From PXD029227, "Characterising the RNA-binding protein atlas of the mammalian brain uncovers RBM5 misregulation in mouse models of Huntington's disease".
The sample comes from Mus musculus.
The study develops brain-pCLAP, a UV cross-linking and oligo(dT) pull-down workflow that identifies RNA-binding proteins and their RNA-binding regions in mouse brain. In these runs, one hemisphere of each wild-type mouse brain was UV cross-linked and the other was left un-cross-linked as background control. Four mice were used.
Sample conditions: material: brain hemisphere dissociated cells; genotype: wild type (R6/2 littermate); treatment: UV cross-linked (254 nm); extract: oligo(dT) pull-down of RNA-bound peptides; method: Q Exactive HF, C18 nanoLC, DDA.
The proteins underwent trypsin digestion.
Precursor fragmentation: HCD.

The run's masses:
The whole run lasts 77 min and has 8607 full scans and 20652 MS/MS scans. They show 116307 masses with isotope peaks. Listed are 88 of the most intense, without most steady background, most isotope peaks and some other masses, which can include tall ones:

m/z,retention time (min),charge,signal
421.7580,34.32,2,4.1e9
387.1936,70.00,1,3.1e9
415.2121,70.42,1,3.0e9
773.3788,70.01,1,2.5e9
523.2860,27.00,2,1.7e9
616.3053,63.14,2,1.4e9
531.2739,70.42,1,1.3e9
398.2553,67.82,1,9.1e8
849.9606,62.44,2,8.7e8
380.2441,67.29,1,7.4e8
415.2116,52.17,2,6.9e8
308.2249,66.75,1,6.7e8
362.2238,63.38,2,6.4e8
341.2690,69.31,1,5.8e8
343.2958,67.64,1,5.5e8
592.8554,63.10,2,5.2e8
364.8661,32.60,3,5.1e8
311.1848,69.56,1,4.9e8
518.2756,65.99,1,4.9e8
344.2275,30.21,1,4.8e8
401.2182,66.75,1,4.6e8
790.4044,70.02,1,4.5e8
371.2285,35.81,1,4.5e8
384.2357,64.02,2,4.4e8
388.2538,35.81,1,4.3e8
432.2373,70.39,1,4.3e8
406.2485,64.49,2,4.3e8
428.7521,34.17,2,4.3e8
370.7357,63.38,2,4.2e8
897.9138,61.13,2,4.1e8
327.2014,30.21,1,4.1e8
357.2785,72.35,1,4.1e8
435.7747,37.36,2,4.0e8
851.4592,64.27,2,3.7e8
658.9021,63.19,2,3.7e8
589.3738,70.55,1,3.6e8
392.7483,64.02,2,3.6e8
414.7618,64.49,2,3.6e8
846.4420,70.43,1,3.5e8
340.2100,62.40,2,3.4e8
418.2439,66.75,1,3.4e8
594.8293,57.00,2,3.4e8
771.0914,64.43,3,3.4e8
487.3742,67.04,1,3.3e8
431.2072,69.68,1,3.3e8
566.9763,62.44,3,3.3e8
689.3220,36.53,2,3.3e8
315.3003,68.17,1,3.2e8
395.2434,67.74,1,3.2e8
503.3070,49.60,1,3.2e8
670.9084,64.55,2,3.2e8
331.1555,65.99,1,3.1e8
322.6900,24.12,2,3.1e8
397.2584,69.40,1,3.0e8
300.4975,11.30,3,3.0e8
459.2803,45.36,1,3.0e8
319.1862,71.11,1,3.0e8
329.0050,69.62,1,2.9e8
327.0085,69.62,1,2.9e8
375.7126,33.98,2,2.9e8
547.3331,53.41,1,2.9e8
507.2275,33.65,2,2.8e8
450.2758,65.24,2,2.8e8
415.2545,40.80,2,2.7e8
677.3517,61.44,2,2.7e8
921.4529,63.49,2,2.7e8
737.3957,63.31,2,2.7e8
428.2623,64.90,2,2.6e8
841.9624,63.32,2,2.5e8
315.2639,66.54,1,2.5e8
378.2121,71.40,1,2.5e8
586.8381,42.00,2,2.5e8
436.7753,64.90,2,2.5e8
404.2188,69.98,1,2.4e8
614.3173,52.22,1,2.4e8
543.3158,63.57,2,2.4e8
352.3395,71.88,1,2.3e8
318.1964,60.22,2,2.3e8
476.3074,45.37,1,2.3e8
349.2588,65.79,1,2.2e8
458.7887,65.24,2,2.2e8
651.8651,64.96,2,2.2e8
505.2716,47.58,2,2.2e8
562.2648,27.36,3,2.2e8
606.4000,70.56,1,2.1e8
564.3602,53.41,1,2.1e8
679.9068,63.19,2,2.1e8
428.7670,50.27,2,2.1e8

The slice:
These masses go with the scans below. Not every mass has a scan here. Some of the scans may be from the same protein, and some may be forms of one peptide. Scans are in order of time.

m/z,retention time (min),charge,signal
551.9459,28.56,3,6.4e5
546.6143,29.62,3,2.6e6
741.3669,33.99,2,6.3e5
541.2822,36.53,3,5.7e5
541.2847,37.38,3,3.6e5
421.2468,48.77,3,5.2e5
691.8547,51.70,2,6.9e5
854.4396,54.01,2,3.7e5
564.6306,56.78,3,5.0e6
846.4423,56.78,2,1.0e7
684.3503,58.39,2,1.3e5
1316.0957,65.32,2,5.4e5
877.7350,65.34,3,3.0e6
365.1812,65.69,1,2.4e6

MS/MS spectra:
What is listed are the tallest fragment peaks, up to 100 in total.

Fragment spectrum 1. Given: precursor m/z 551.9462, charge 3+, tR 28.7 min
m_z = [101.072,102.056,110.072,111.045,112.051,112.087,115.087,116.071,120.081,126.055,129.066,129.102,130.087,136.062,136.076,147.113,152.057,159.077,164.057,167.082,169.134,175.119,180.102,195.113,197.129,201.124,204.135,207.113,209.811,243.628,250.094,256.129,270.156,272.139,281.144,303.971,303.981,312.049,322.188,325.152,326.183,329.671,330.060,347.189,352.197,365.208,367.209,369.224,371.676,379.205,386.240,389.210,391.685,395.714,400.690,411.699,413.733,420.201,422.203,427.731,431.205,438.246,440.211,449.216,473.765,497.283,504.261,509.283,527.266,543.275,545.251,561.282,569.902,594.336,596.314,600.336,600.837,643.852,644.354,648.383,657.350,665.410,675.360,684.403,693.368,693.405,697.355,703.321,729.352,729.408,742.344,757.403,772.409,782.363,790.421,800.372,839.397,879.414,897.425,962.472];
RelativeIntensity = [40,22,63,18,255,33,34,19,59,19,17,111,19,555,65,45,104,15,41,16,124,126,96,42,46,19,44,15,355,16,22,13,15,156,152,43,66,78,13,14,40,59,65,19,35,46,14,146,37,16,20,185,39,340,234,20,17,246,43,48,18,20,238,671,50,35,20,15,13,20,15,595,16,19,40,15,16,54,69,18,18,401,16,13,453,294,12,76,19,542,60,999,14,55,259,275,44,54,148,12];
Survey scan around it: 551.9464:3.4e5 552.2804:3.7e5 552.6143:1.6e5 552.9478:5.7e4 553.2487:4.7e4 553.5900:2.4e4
Possible identities:
- RLM(+15.99)SGPVPPSAC(+57.02)PP(+15.99)R (confidence 45%)
- RLM(+15.99)SGPVPPSAC(+57.02)P(+15.99)PR (confidence 20%)
- RLM(+15.99)SGPVPP(+15.99)SAC(+57.02)PPR (confidence 5%)
These differ only in where the modification sits.
Source protein: ELAV-like protein 4 (Elavl4, Q61701), if the peptide is right
Fragment matches (best match): {"112.087": "Imm-R-NH3", "136.076": "y2-NH3 2+", "175.119": "y1", "243.628": "b4-H2O 2+", "256.129": "int. PSA", "270.156": "y2-H2O", "272.139": "b5-H2O 2+", "281.144": "b5 2+", "329.671": "b6 2+", "367.209": "y3-H2O", "379.205": "b7 2+", "391.685": "y7-H2O 2+", "400.690": "y7 2+", "427.731": "b8 2+", "440.211": "y8-H2O 2+", "449.216": "y8 2+", "497.283": "b5-CH4SO", "504.261": "b4", "543.275": "b5-H2O", "545.251": "y4", "561.282": "b5", "594.336": "b6-CH4SO", "693.405": "b7-CH4SO", "703.321": "y6", "729.408": "a7", "757.403": "b7", "782.363": "y7-H2O", "800.372": "y7", "879.414": "y8-H2O", "897.425": "y8"}

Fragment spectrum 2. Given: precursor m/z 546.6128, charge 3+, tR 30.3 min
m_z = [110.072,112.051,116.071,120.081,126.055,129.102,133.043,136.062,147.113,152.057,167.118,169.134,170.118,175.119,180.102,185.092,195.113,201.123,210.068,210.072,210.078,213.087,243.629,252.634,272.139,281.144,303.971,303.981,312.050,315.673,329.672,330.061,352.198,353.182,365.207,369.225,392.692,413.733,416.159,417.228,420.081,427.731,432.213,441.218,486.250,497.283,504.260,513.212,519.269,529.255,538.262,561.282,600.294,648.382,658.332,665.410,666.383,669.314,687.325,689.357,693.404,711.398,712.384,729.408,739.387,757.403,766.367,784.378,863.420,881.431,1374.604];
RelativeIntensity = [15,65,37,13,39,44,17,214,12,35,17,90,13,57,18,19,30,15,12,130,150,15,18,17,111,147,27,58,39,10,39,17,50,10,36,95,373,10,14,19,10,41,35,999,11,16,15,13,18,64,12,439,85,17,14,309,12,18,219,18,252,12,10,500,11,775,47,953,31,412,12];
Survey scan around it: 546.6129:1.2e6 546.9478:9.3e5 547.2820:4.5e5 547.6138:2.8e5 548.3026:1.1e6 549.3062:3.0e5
Possible identities:
- RLM(+15.99)SGPVPPSAC(+57.02)PPR (confidence 99%)
Source protein: ELAV-like protein 4 (Elavl4, Q61701)
Fragment matches: {"133.043": "Imm-C(cam)", "167.118": "int. PP-CO", "175.119": "y1", "185.092": "int. PS", "195.113": "int. PP", "243.629": "b4-H2O 2+", "252.634": "b4 2+", "272.139": "b5-H2O 2+", "281.144": "b5 2+", "329.672": "b6 2+", "352.198": "y3-NH3", "353.182": "int. PPSA", "369.225": "y3", "392.692": "y7 2+", "416.159": "int. PSAC(+57.02)", "417.228": "b3", "427.731": "b8 2+", "432.213": "y8-H2O 2+", "441.218": "y8 2+", "486.250": "b4-H2O", "497.283": "b5-CH4SO", "504.260": "b4", "513.212": "int. PPSAC(+57.02)", "529.255": "y4", "561.282": "b5", "600.294": "y5", "658.332": "b6", "669.314": "y6-H2O", "687.325": "y6", "693.404": "b7-CH4SO", "729.408": "a7", "739.387": "b7-H2O", "757.403": "b7", "766.367": "y7-H2O", "784.378": "y7", "863.420": "y8-H2O", "881.431": "y8"}

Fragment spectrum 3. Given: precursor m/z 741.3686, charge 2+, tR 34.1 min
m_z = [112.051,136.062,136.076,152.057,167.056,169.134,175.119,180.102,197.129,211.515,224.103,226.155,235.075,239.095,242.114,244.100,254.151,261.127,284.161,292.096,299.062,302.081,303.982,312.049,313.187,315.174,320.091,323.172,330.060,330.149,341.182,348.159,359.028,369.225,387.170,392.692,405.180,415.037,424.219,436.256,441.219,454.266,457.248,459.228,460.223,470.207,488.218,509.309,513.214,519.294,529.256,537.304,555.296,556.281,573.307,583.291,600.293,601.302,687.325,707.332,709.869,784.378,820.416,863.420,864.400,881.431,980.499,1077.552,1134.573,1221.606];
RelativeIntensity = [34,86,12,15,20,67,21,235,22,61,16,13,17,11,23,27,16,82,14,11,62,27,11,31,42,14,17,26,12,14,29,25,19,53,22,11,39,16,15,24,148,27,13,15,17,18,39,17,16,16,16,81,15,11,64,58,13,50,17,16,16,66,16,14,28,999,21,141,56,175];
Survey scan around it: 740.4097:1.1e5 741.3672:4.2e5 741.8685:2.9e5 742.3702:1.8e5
Against scan 2, this peptide measures about 156.09 Da lighter. The peaks in common include scan 2's y3, y4, y5, y6, y7, y7 2+, y8 and y8 2+. Moved by the same mass: scan 2's b3 to 261.127 (b2 here), b4 to 348.159 (b3 here), b5 to 405.180 (b4 here), b7 to 601.302 (b6 here).
Possible identities:
- LM(+15.99)SGPVPPSAC(+57.02)PPR (confidence 99%)
Source protein: ELAV-like protein 4 (Elavl4, Q61701)
Fragment matches: {"175.119": "y1", "197.129": "b2-CH4SO", "224.103": "int. SGP-H2O", "235.075": "int. M(+15.99)S", "242.114": "int. SGP", "254.151": "int. GPV", "261.127": "b2", "284.161": "b3-CH4SO", "292.096": "int. M(+15.99)SG", "330.149": "b3-H2O", "341.182": "b4-CH4SO", "348.159": "b3", "369.225": "y3", "387.170": "b4-H2O", "392.692": "y7 2+", "405.180": "b4", "441.219": "y8 2+", "513.214": "int. PPSAC(+57.02)", "529.256": "y4", "537.304": "b6-CH4SO", "573.307": "a6", "583.291": "b6-H2O", "600.293": "y5", "601.302": "b6", "687.325": "y6", "784.378": "y7", "863.420": "y8-H2O", "864.400": "y8-NH3", "881.431": "y8", "980.499": "y9", "1077.552": "y10", "1134.573": "y11", "1221.606": "y12"}

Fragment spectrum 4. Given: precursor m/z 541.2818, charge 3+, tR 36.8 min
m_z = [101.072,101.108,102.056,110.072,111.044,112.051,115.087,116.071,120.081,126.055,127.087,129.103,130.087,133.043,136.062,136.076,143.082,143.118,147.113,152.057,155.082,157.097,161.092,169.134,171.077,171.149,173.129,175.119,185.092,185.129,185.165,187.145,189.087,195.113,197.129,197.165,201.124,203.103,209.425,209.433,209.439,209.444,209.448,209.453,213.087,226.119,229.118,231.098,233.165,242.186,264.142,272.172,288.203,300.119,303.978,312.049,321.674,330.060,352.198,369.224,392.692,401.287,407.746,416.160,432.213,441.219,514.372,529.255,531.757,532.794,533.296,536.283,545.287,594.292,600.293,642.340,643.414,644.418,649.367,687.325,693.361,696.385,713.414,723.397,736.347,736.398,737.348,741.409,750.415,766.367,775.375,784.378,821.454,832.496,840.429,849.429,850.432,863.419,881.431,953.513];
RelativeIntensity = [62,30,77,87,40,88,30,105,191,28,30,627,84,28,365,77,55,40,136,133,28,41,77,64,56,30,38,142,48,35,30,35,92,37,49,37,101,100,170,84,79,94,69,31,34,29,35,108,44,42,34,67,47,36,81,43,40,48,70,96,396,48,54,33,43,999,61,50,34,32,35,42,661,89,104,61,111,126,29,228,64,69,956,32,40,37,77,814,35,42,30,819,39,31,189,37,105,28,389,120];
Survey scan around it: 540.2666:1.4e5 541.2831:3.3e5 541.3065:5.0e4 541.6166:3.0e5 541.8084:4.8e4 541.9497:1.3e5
Compared with scan 2, this peptide measures about 15.99 Da lighter. Shared peaks include that scan's y3, y4, y5, y6, y7, y7 2+, y8 and y8 2+. Shifted by that mass, divided by the ion's charge: scan 2's b5 to 545.287, b6 to 642.340, b6 2+ to 321.674, b7 to 741.409.
Possible identities:
- RLMSGPVPPSAC(+57.02)PPR (confidence 99%)
Source protein: ELAV-like protein 4 (Elavl4, Q61701)
Fragment matches: {"127.087": "b2-NH3 2+", "133.043": "Imm-C(cam)", "155.082": "int. GP", "157.097": "int. PS-CO", "169.134": "int. PV-CO", "175.119": "y1", "185.092": "int. PS", "195.113": "int. PP", "197.129": "int. PV", "264.142": "b5-H2O 2+", "272.172": "y2", "321.674": "b6 2+", "352.198": "y3-NH3", "369.224": "y3", "392.692": "y7 2+", "416.160": "int. PSAC(+57.02)", "432.213": "y8-H2O 2+", "441.219": "y8 2+", "529.255": "y4", "545.287": "b5", "600.293": "y5", "642.340": "b6", "687.325": "y6", "713.414": "a7", "723.397": "b7-H2O", "741.409": "b7", "766.367": "y7-H2O", "784.378": "y7", "863.419": "y8-H2O", "881.431": "y8"}

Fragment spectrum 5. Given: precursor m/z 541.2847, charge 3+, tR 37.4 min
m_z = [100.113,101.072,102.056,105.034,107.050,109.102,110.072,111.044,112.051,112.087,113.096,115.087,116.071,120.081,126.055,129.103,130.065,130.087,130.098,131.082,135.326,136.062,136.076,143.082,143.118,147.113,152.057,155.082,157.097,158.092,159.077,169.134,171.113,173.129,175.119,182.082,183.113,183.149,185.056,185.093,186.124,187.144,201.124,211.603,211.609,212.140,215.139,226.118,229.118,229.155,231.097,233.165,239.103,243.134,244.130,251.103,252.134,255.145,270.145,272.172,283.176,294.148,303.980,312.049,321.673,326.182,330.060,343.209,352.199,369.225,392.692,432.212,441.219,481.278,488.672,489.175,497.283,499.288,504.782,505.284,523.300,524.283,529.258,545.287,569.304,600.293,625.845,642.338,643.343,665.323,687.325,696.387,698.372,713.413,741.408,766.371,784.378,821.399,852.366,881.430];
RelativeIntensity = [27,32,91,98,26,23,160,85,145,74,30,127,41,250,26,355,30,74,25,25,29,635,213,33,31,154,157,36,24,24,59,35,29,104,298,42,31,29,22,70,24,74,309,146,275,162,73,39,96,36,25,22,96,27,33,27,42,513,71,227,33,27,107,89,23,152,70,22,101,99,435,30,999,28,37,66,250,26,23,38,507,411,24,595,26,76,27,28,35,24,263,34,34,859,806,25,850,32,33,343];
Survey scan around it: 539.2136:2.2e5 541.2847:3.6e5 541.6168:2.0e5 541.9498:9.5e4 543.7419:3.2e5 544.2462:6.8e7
The same precursor as scan 4. Recurring here: scan 4's y3, y4, y5, y6, y7, y7 2+, y8 and y8 2+.
Possible identities:
- RLMSGPVPPSAC(+57.02)PPR (confidence 99%)
Source protein: ELAV-like protein 4 (Elavl4, Q61701)
Fragment matches: {"112.087": "Imm-R-NH3", "131.082": "int. SA-CO", "155.082": "int. GP", "157.097": "int. PS-CO", "158.092": "y1-NH3", "159.077": "int. SA", "175.119": "y1", "185.093": "int. PS", "255.145": "y2-NH3", "272.172": "y2", "321.673": "b6 2+", "352.199": "y3-NH3", "369.225": "y3", "392.692": "y7 2+", "432.212": "y8-H2O 2+", "441.219": "y8 2+", "529.258": "y4", "545.287": "b5", "600.293": "y5", "642.338": "b6", "687.325": "y6", "713.413": "a7", "741.408": "b7", "766.371": "y7-H2O", "784.378": "y7", "881.430": "y8"}

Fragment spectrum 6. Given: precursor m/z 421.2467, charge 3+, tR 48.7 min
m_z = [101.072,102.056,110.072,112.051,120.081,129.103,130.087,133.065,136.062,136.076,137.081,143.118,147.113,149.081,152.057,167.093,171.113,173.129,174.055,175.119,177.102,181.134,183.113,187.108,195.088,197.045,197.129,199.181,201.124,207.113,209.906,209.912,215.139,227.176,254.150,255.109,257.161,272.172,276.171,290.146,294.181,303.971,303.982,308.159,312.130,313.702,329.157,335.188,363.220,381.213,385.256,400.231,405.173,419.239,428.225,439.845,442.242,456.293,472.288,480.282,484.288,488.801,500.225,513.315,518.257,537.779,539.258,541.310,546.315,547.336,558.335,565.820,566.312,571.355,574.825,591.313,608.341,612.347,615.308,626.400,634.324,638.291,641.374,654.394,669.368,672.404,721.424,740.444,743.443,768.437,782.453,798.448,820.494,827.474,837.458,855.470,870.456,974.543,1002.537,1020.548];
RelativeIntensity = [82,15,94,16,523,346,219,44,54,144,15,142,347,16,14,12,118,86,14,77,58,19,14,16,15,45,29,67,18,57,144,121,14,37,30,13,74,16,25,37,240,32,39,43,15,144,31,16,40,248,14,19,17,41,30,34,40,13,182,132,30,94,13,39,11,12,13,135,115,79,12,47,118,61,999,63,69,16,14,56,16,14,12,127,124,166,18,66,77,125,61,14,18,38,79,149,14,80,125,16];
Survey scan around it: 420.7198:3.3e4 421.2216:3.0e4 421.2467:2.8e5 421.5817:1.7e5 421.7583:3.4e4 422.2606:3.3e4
Possible identities:
- LGDRVLQVSFK (confidence 99%)
Source protein: ELAV-like protein 4 (Elavl4, Q61701) (or a close relative)
Fragment matches: {"101.072": "Imm-Q", "120.081": "Imm-F", "129.103": "y1-H2O", "130.087": "y1-NH3", "143.118": "a2", "147.113": "y1", "171.113": "b2", "187.108": "int. VS", "276.171": "y2-H2O", "294.181": "y2", "329.157": "int. GDR", "381.213": "y3", "428.225": "int. GDRV", "442.242": "b4", "480.282": "y4", "484.288": "int. DRVL", "488.801": "y8 2+", "513.315": "a5", "541.310": "b5", "546.315": "y9 2+", "565.820": "y10-H2O 2+", "566.312": "y10-NH3 2+", "574.825": "y10 2+", "591.313": "y5-NH3", "608.341": "y5", "626.400": "a6", "654.394": "b6", "721.424": "y6", "782.453": "b7", "820.494": "y7"}

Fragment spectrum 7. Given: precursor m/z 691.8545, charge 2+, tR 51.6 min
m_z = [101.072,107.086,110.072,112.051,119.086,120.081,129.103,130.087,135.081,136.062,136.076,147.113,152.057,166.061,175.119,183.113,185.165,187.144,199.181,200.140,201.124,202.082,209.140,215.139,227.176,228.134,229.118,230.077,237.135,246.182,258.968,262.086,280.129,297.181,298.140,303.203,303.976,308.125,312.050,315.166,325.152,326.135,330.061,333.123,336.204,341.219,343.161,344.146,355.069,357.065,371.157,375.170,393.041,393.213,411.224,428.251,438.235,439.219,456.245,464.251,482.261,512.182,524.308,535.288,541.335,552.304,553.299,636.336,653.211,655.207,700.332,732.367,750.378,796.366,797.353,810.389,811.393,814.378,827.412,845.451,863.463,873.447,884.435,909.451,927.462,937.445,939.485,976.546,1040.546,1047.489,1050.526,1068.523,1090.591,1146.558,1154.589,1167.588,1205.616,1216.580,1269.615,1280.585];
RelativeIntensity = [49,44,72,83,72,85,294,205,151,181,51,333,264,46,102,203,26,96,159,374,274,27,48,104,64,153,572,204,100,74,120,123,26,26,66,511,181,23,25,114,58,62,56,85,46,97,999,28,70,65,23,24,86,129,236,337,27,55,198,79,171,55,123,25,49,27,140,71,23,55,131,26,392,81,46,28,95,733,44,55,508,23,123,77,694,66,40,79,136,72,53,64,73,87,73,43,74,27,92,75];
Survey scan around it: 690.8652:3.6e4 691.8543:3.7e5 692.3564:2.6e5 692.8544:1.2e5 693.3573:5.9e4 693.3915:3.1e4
Possible identities:
- LDNLLNM(+31.99)AYGVK (confidence 85%)
Source protein: ELAV-like protein 4 (Elavl4, Q61701) (or a close relative)
Fragment matches: {"129.103": "y1-H2O", "130.087": "y1-NH3", "136.076": "Imm-Y", "147.113": "y1", "199.181": "int. LL-CO", "200.140": "int. NL-CO", "201.124": "a2", "202.082": "int. DN-CO", "227.176": "int. LL", "228.134": "int. NL", "229.118": "b2", "230.077": "int. DN", "246.182": "y2", "303.203": "y3", "315.166": "a3", "325.152": "b3-H2O", "326.135": "b3-NH3", "341.219": "int. NLL", "343.161": "b3", "428.251": "a4", "438.235": "b4-H2O", "439.219": "b4-NH3", "456.245": "b4", "512.182": "int. NM(+31.99)AY", "552.304": "b5-NH3", "700.332": "y6", "797.353": "y7-NH3", "814.378": "y7", "927.462": "y8", "1040.546": "y9", "1154.589": "y10", "1269.615": "y11"}

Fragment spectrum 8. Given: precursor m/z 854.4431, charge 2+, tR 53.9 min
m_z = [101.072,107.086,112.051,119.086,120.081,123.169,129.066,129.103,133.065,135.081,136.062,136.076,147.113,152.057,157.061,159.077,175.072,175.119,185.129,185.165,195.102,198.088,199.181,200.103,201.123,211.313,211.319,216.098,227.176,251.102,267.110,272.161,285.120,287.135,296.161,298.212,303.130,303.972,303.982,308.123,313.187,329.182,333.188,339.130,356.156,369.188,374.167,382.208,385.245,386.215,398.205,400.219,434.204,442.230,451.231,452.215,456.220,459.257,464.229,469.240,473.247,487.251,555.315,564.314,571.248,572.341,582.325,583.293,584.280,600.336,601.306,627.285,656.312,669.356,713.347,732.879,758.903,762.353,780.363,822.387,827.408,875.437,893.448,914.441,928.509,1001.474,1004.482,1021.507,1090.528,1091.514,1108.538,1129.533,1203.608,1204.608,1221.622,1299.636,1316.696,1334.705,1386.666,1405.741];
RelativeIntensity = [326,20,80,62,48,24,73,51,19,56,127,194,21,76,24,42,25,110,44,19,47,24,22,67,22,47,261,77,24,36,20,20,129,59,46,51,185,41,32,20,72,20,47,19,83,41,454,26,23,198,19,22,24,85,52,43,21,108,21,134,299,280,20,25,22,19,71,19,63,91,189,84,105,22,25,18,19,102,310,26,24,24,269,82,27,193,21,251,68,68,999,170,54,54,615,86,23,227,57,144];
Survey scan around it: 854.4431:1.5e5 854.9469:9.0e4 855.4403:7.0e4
Possible identities: unidentified

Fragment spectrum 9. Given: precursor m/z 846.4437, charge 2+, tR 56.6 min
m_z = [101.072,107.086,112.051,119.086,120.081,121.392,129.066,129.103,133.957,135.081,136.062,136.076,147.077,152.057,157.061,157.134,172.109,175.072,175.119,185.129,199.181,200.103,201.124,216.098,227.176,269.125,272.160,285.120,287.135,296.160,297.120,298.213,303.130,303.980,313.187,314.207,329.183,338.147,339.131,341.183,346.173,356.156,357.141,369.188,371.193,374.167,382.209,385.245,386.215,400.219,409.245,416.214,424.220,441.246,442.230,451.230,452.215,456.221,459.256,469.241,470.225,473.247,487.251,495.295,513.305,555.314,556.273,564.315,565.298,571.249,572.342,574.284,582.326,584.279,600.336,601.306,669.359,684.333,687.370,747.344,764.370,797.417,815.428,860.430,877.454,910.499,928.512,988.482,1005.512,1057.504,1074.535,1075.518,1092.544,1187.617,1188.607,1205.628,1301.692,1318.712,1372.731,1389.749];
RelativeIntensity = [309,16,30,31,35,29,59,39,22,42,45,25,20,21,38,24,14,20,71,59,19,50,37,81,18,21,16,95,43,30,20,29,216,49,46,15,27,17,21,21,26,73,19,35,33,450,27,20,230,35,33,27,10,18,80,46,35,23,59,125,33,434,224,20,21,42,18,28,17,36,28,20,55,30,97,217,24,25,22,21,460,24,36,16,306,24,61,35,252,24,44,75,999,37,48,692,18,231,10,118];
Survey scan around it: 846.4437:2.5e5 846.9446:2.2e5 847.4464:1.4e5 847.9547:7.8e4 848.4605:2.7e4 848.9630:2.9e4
Possible identities:
- SSQALLSQLYQSPNR (confidence 99%)
Source protein: ELAV-like protein 4 (Elavl4, Q61701)
Fragment matches: {"101.072": "Imm-Q", "136.076": "Imm-Y", "147.077": "a2", "157.061": "b2-H2O", "157.134": "int. AL-CO", "172.109": "int. QA-CO", "175.072": "b2", "175.119": "y1", "185.129": "int. AL", "199.181": "int. LL-CO", "200.103": "int. QA", "201.124": "int. LS", "216.098": "int. SQ", "227.176": "int. LL", "269.125": "int. SQA-H2O", "285.120": "b3-H2O", "287.135": "int. SQA", "298.213": "int. ALL", "303.130": "b3", "313.187": "int. QAL", "314.207": "int. LLS", "329.183": "int. LSQ", "346.173": "a4", "356.156": "b4-H2O", "357.141": "b4-NH3", "369.188": "y3-NH3", "374.167": "b4", "385.245": "int. ALLS", "386.215": "y3", "400.219": "int. SQAL", "456.221": "y4-NH3", "459.256": "a5", "469.241": "b5-H2O", "470.225": "b5-NH3", "473.247": "y4", "487.251": "b5", "572.342": "a6", "582.326": "b6-H2O", "584.279": "y5-NH3", "600.336": "b6", "601.306": "y5", "669.359": "b7-H2O", "687.370": "b7", "747.344": "y6-NH3", "764.370": "y6", "797.417": "b8-H2O", "815.428": "b8", "860.430": "y7-NH3", "877.454": "y7", "910.499": "b9-H2O", "928.512": "b9", "988.482": "y8-NH3", "1005.512": "y8", "1075.518": "y9-NH3", "1092.544": "y9", "1187.617": "y10-H2O", "1188.607": "y10-NH3", "1205.628": "y10", "1301.692": "y11-NH3", "1318.712": "y11", "1372.731": "y12-NH3", "1389.749": "y12"}

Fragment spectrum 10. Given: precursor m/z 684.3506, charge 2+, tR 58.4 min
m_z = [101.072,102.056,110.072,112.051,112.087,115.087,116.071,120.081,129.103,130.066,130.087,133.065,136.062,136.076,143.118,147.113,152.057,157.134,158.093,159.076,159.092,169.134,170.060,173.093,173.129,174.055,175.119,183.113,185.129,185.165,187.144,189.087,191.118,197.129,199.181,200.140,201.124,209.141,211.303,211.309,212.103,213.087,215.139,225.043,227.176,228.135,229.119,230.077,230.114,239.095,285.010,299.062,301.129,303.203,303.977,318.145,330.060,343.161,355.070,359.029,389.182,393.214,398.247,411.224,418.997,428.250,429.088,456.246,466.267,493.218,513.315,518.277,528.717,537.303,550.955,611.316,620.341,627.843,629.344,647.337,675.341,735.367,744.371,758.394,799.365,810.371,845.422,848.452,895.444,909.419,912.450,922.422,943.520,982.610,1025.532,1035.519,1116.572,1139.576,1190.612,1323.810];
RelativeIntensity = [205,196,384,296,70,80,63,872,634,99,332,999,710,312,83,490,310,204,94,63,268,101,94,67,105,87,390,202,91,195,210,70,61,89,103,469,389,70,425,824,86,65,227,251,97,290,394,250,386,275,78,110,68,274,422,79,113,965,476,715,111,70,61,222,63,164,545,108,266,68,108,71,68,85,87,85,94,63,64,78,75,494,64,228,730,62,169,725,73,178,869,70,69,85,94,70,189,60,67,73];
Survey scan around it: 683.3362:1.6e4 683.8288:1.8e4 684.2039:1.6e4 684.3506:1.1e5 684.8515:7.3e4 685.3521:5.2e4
Against scan 7, this peptide measures about 15.01 Da lighter. Recurring here: that scan's b2, b3, b4, y1 and y3. Moved by the same mass: that scan's y7 to 799.365, y8 to 912.450, y9 to 1025.532, y10 to 1139.576.
Possible identities:
- LDNLLN(+0.98)M(+15.99)AYGVK (confidence 99%)
Source protein: ELAV-like protein 4 (Elavl4, Q61701) (or a close relative)
Fragment matches: {"129.103": "y1-H2O", "130.087": "y1-NH3", "136.076": "Imm-Y", "147.113": "y1", "201.124": "a2", "229.119": "b2", "303.203": "y3", "343.161": "b3", "428.250": "a4", "456.246": "b4", "466.267": "y4", "537.303": "y5", "620.341": "y6-CH4SO", "675.341": "precursor-H2O 2+", "735.367": "y7-CH4SO", "799.365": "y7", "848.452": "y8-CH4SO", "912.450": "y8", "1025.532": "y9", "1139.576": "y10", "1190.612": "y11-CH4SO"}

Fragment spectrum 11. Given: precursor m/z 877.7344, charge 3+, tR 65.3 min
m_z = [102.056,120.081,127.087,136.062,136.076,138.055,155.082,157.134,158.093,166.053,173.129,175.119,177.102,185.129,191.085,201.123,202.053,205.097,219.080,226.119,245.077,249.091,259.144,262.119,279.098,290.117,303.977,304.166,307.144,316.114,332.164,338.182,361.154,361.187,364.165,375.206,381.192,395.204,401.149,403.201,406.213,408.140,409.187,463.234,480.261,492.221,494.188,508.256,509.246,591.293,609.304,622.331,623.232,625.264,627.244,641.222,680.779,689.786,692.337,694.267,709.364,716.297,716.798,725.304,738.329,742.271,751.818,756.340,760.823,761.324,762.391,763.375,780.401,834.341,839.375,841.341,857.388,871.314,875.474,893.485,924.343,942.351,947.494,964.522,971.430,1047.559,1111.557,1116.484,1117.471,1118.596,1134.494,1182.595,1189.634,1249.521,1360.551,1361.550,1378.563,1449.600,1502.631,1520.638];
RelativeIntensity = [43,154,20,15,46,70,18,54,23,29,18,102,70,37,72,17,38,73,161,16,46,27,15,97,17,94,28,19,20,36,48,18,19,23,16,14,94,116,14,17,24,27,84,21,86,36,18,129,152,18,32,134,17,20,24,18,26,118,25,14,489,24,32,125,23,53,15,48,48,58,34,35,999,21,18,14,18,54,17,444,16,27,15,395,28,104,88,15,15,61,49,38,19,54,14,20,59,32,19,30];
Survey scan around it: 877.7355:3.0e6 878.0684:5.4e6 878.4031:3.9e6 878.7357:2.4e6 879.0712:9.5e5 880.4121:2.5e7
Possible identities:
- GFGFVTM(+15.99)TNYDEAAM(+15.99)AIASLNGYR (confidence 99%)
Source protein: ELAV-like protein 4 (Elavl4, Q61701) (or a close relative)
Fragment matches: {"102.056": "Imm-E", "120.081": "Imm-F", "136.076": "Imm-Y", "157.134": "int. AI-CO", "158.093": "y1-NH3", "173.129": "int. VT-CO", "175.119": "y1", "177.102": "a2", "185.129": "int. AI", "191.085": "int. AM(+15.99)-CO", "201.123": "int. VT", "205.097": "b2", "219.080": "int. AM(+15.99)", "245.077": "int. DE", "249.091": "int. TM(+15.99)", "262.119": "b3", "279.098": "int. YD", "290.117": "int. AAM(+15.99)", "304.166": "int. GFV", "316.114": "int. DEA", "332.164": "int. M(+15.99)AI", "338.182": "y2", "361.154": "int. AAM(+15.99)A", "381.192": "a4", "395.204": "y3", "403.201": "int. AM(+15.99)AI", "408.140": "int. YDE", "409.187": "b4", "480.261": "a5", "492.221": "y4-NH3", "494.188": "int. TNYD", "508.256": "b5", "509.246": "y4", "591.293": "b6-H2O", "609.304": "b6", "622.331": "y5", "692.337": "y6-NH3", "709.364": "y6", "738.329": "b7-H2O", "756.340": "b7", "762.391": "y7-H2O", "763.375": "y7-NH3", "780.401": "y7", "839.375": "b8-H2O", "857.388": "b8", "875.474": "y8-H2O", "893.485": "y8", "947.494": "y9-NH3", "964.522": "y9", "971.430": "b9", "1047.559": "y10-CH4SO", "1111.557": "y10", "1116.484": "b10-H2O", "1117.471": "b10-NH3", "1118.596": "y11-CH4SO", "1134.494": "b10", "1182.595": "y11", "1189.634": "y12-CH4SO", "1249.521": "b11", "1360.551": "b12-H2O", "1361.550": "b12-H2O isotope", "1378.563": "b12", "1449.600": "b13", "1502.631": "b14-H2O", "1520.638": "b14"}

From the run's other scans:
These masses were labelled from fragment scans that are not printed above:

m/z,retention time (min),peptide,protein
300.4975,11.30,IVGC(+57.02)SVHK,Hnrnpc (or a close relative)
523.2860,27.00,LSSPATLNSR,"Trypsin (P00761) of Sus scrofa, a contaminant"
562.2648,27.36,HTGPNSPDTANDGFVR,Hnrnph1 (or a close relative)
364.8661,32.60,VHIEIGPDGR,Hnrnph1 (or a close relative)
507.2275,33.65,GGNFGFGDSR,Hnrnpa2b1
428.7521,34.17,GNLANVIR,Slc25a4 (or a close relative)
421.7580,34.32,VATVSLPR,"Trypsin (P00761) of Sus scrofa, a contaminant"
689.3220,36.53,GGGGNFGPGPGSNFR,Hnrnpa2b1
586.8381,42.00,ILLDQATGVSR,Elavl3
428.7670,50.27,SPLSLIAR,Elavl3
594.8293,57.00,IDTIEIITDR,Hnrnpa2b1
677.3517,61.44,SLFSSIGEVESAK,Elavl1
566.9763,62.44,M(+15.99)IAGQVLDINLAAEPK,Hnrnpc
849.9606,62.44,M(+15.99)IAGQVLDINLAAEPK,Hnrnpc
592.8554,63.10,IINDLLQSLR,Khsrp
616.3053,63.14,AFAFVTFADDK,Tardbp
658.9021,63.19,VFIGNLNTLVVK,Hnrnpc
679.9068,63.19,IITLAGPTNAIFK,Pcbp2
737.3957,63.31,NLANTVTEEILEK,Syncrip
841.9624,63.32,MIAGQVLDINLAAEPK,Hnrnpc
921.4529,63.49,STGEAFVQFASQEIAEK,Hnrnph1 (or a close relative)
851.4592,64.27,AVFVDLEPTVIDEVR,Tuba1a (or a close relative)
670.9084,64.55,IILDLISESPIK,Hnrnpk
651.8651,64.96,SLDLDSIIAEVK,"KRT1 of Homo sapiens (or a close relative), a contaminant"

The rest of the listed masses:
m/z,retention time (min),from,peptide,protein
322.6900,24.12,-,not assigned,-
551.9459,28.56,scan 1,RLM(+15.99)SGPVPPSAC(+57.02)PP(+15.99)R (only a guess),"Elavl4, if the peptide is right"
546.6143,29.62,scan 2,RLM(+15.99)SGPVPPSAC(+57.02)PPR,Elavl4
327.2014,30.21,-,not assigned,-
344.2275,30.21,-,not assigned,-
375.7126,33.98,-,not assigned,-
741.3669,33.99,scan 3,LM(+15.99)SGPVPPSAC(+57.02)PPR,Elavl4
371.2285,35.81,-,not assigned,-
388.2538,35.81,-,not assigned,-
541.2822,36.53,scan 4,RLMSGPVPPSAC(+57.02)PPR,Elavl4
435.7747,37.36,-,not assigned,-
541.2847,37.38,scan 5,RLMSGPVPPSAC(+57.02)PPR,Elavl4
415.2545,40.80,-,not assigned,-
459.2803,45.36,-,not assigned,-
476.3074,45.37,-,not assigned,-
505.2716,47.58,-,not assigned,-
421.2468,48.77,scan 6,LGDRVLQVSFK,Elavl4 (or a close relative)
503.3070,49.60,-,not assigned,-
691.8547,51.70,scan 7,LDNLLNM(+31.99)AYGVK,Elavl4 (or a close relative)
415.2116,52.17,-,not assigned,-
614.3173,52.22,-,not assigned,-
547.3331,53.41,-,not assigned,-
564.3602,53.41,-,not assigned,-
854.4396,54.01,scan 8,not assigned,-
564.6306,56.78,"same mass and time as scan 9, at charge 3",SSQALLSQLYQSPNR,Elavl4
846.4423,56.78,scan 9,SSQALLSQLYQSPNR,Elavl4
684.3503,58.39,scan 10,LDNLLN(+0.98)M(+15.99)AYGVK,Elavl4 (or a close relative)
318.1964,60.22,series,"probably an ethoxylated polymer, one of a series with steps of C2H4O",-
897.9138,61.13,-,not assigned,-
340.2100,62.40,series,"probably an ethoxylated polymer, one of a series with steps of C2H4O",-
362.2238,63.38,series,"probably an ethoxylated polymer, one of a series with steps of C2H4O",-
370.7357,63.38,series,"probably an ethoxylated polymer, one of a series with steps of C2H4O",-
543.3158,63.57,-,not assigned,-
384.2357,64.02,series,"probably an ethoxylated polymer, one of a series with steps of C2H4O",-
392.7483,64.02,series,"probably an ethoxylated polymer, one of a series with steps of C2H4O",-
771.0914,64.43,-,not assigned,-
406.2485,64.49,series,"probably an ethoxylated polymer, one of a series with steps of C2H4O",-
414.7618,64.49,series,"probably an ethoxylated polymer, one of a series with steps of C2H4O",-
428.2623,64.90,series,"probably an ethoxylated polymer, one of a series with steps of C2H4O",-
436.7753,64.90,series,"probably an ethoxylated polymer, one of a series with steps of C2H4O",-
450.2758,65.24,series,"probably an ethoxylated polymer, one of a series with steps of C2H4O",-
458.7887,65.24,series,"probably an ethoxylated polymer, one of a series with steps of C2H4O",-
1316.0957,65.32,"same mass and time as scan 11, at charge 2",GFGFVTM(+15.99)TNYDEAAM(+15.99)AIASLNGYR,Elavl4 (or a close relative)
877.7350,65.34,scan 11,GFGFVTM(+15.99)TNYDEAAM(+15.99)AIASLNGYR,Elavl4 (or a close relative)
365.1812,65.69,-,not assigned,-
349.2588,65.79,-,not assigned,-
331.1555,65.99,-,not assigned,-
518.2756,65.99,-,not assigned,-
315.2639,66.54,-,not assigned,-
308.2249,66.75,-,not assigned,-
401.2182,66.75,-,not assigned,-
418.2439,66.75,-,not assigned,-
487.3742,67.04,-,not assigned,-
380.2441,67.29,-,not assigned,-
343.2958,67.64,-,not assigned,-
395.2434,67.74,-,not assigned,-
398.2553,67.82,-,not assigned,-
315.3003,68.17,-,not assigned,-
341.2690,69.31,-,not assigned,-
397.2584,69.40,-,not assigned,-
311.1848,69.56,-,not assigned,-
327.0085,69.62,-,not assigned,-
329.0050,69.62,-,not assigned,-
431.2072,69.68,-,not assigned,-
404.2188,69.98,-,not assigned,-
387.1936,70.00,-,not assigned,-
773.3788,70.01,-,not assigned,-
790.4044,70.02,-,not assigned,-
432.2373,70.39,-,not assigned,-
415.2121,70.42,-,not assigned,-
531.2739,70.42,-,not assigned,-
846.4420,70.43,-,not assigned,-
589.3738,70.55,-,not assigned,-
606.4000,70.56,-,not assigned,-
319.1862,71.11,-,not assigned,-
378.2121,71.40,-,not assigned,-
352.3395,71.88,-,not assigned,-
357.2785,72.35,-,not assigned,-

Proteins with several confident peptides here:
- Scans 2, 3, 4, 5, 6, 7, 9, 10 and 11: 6 peptides of ELAV-like protein 4 (Elavl4, Q61701). These scans cover residues 222-236, 251-277 and 344-378 of its 385 residues. 3 of the peptides could also come from a close relative. Scan 1 may belong here too.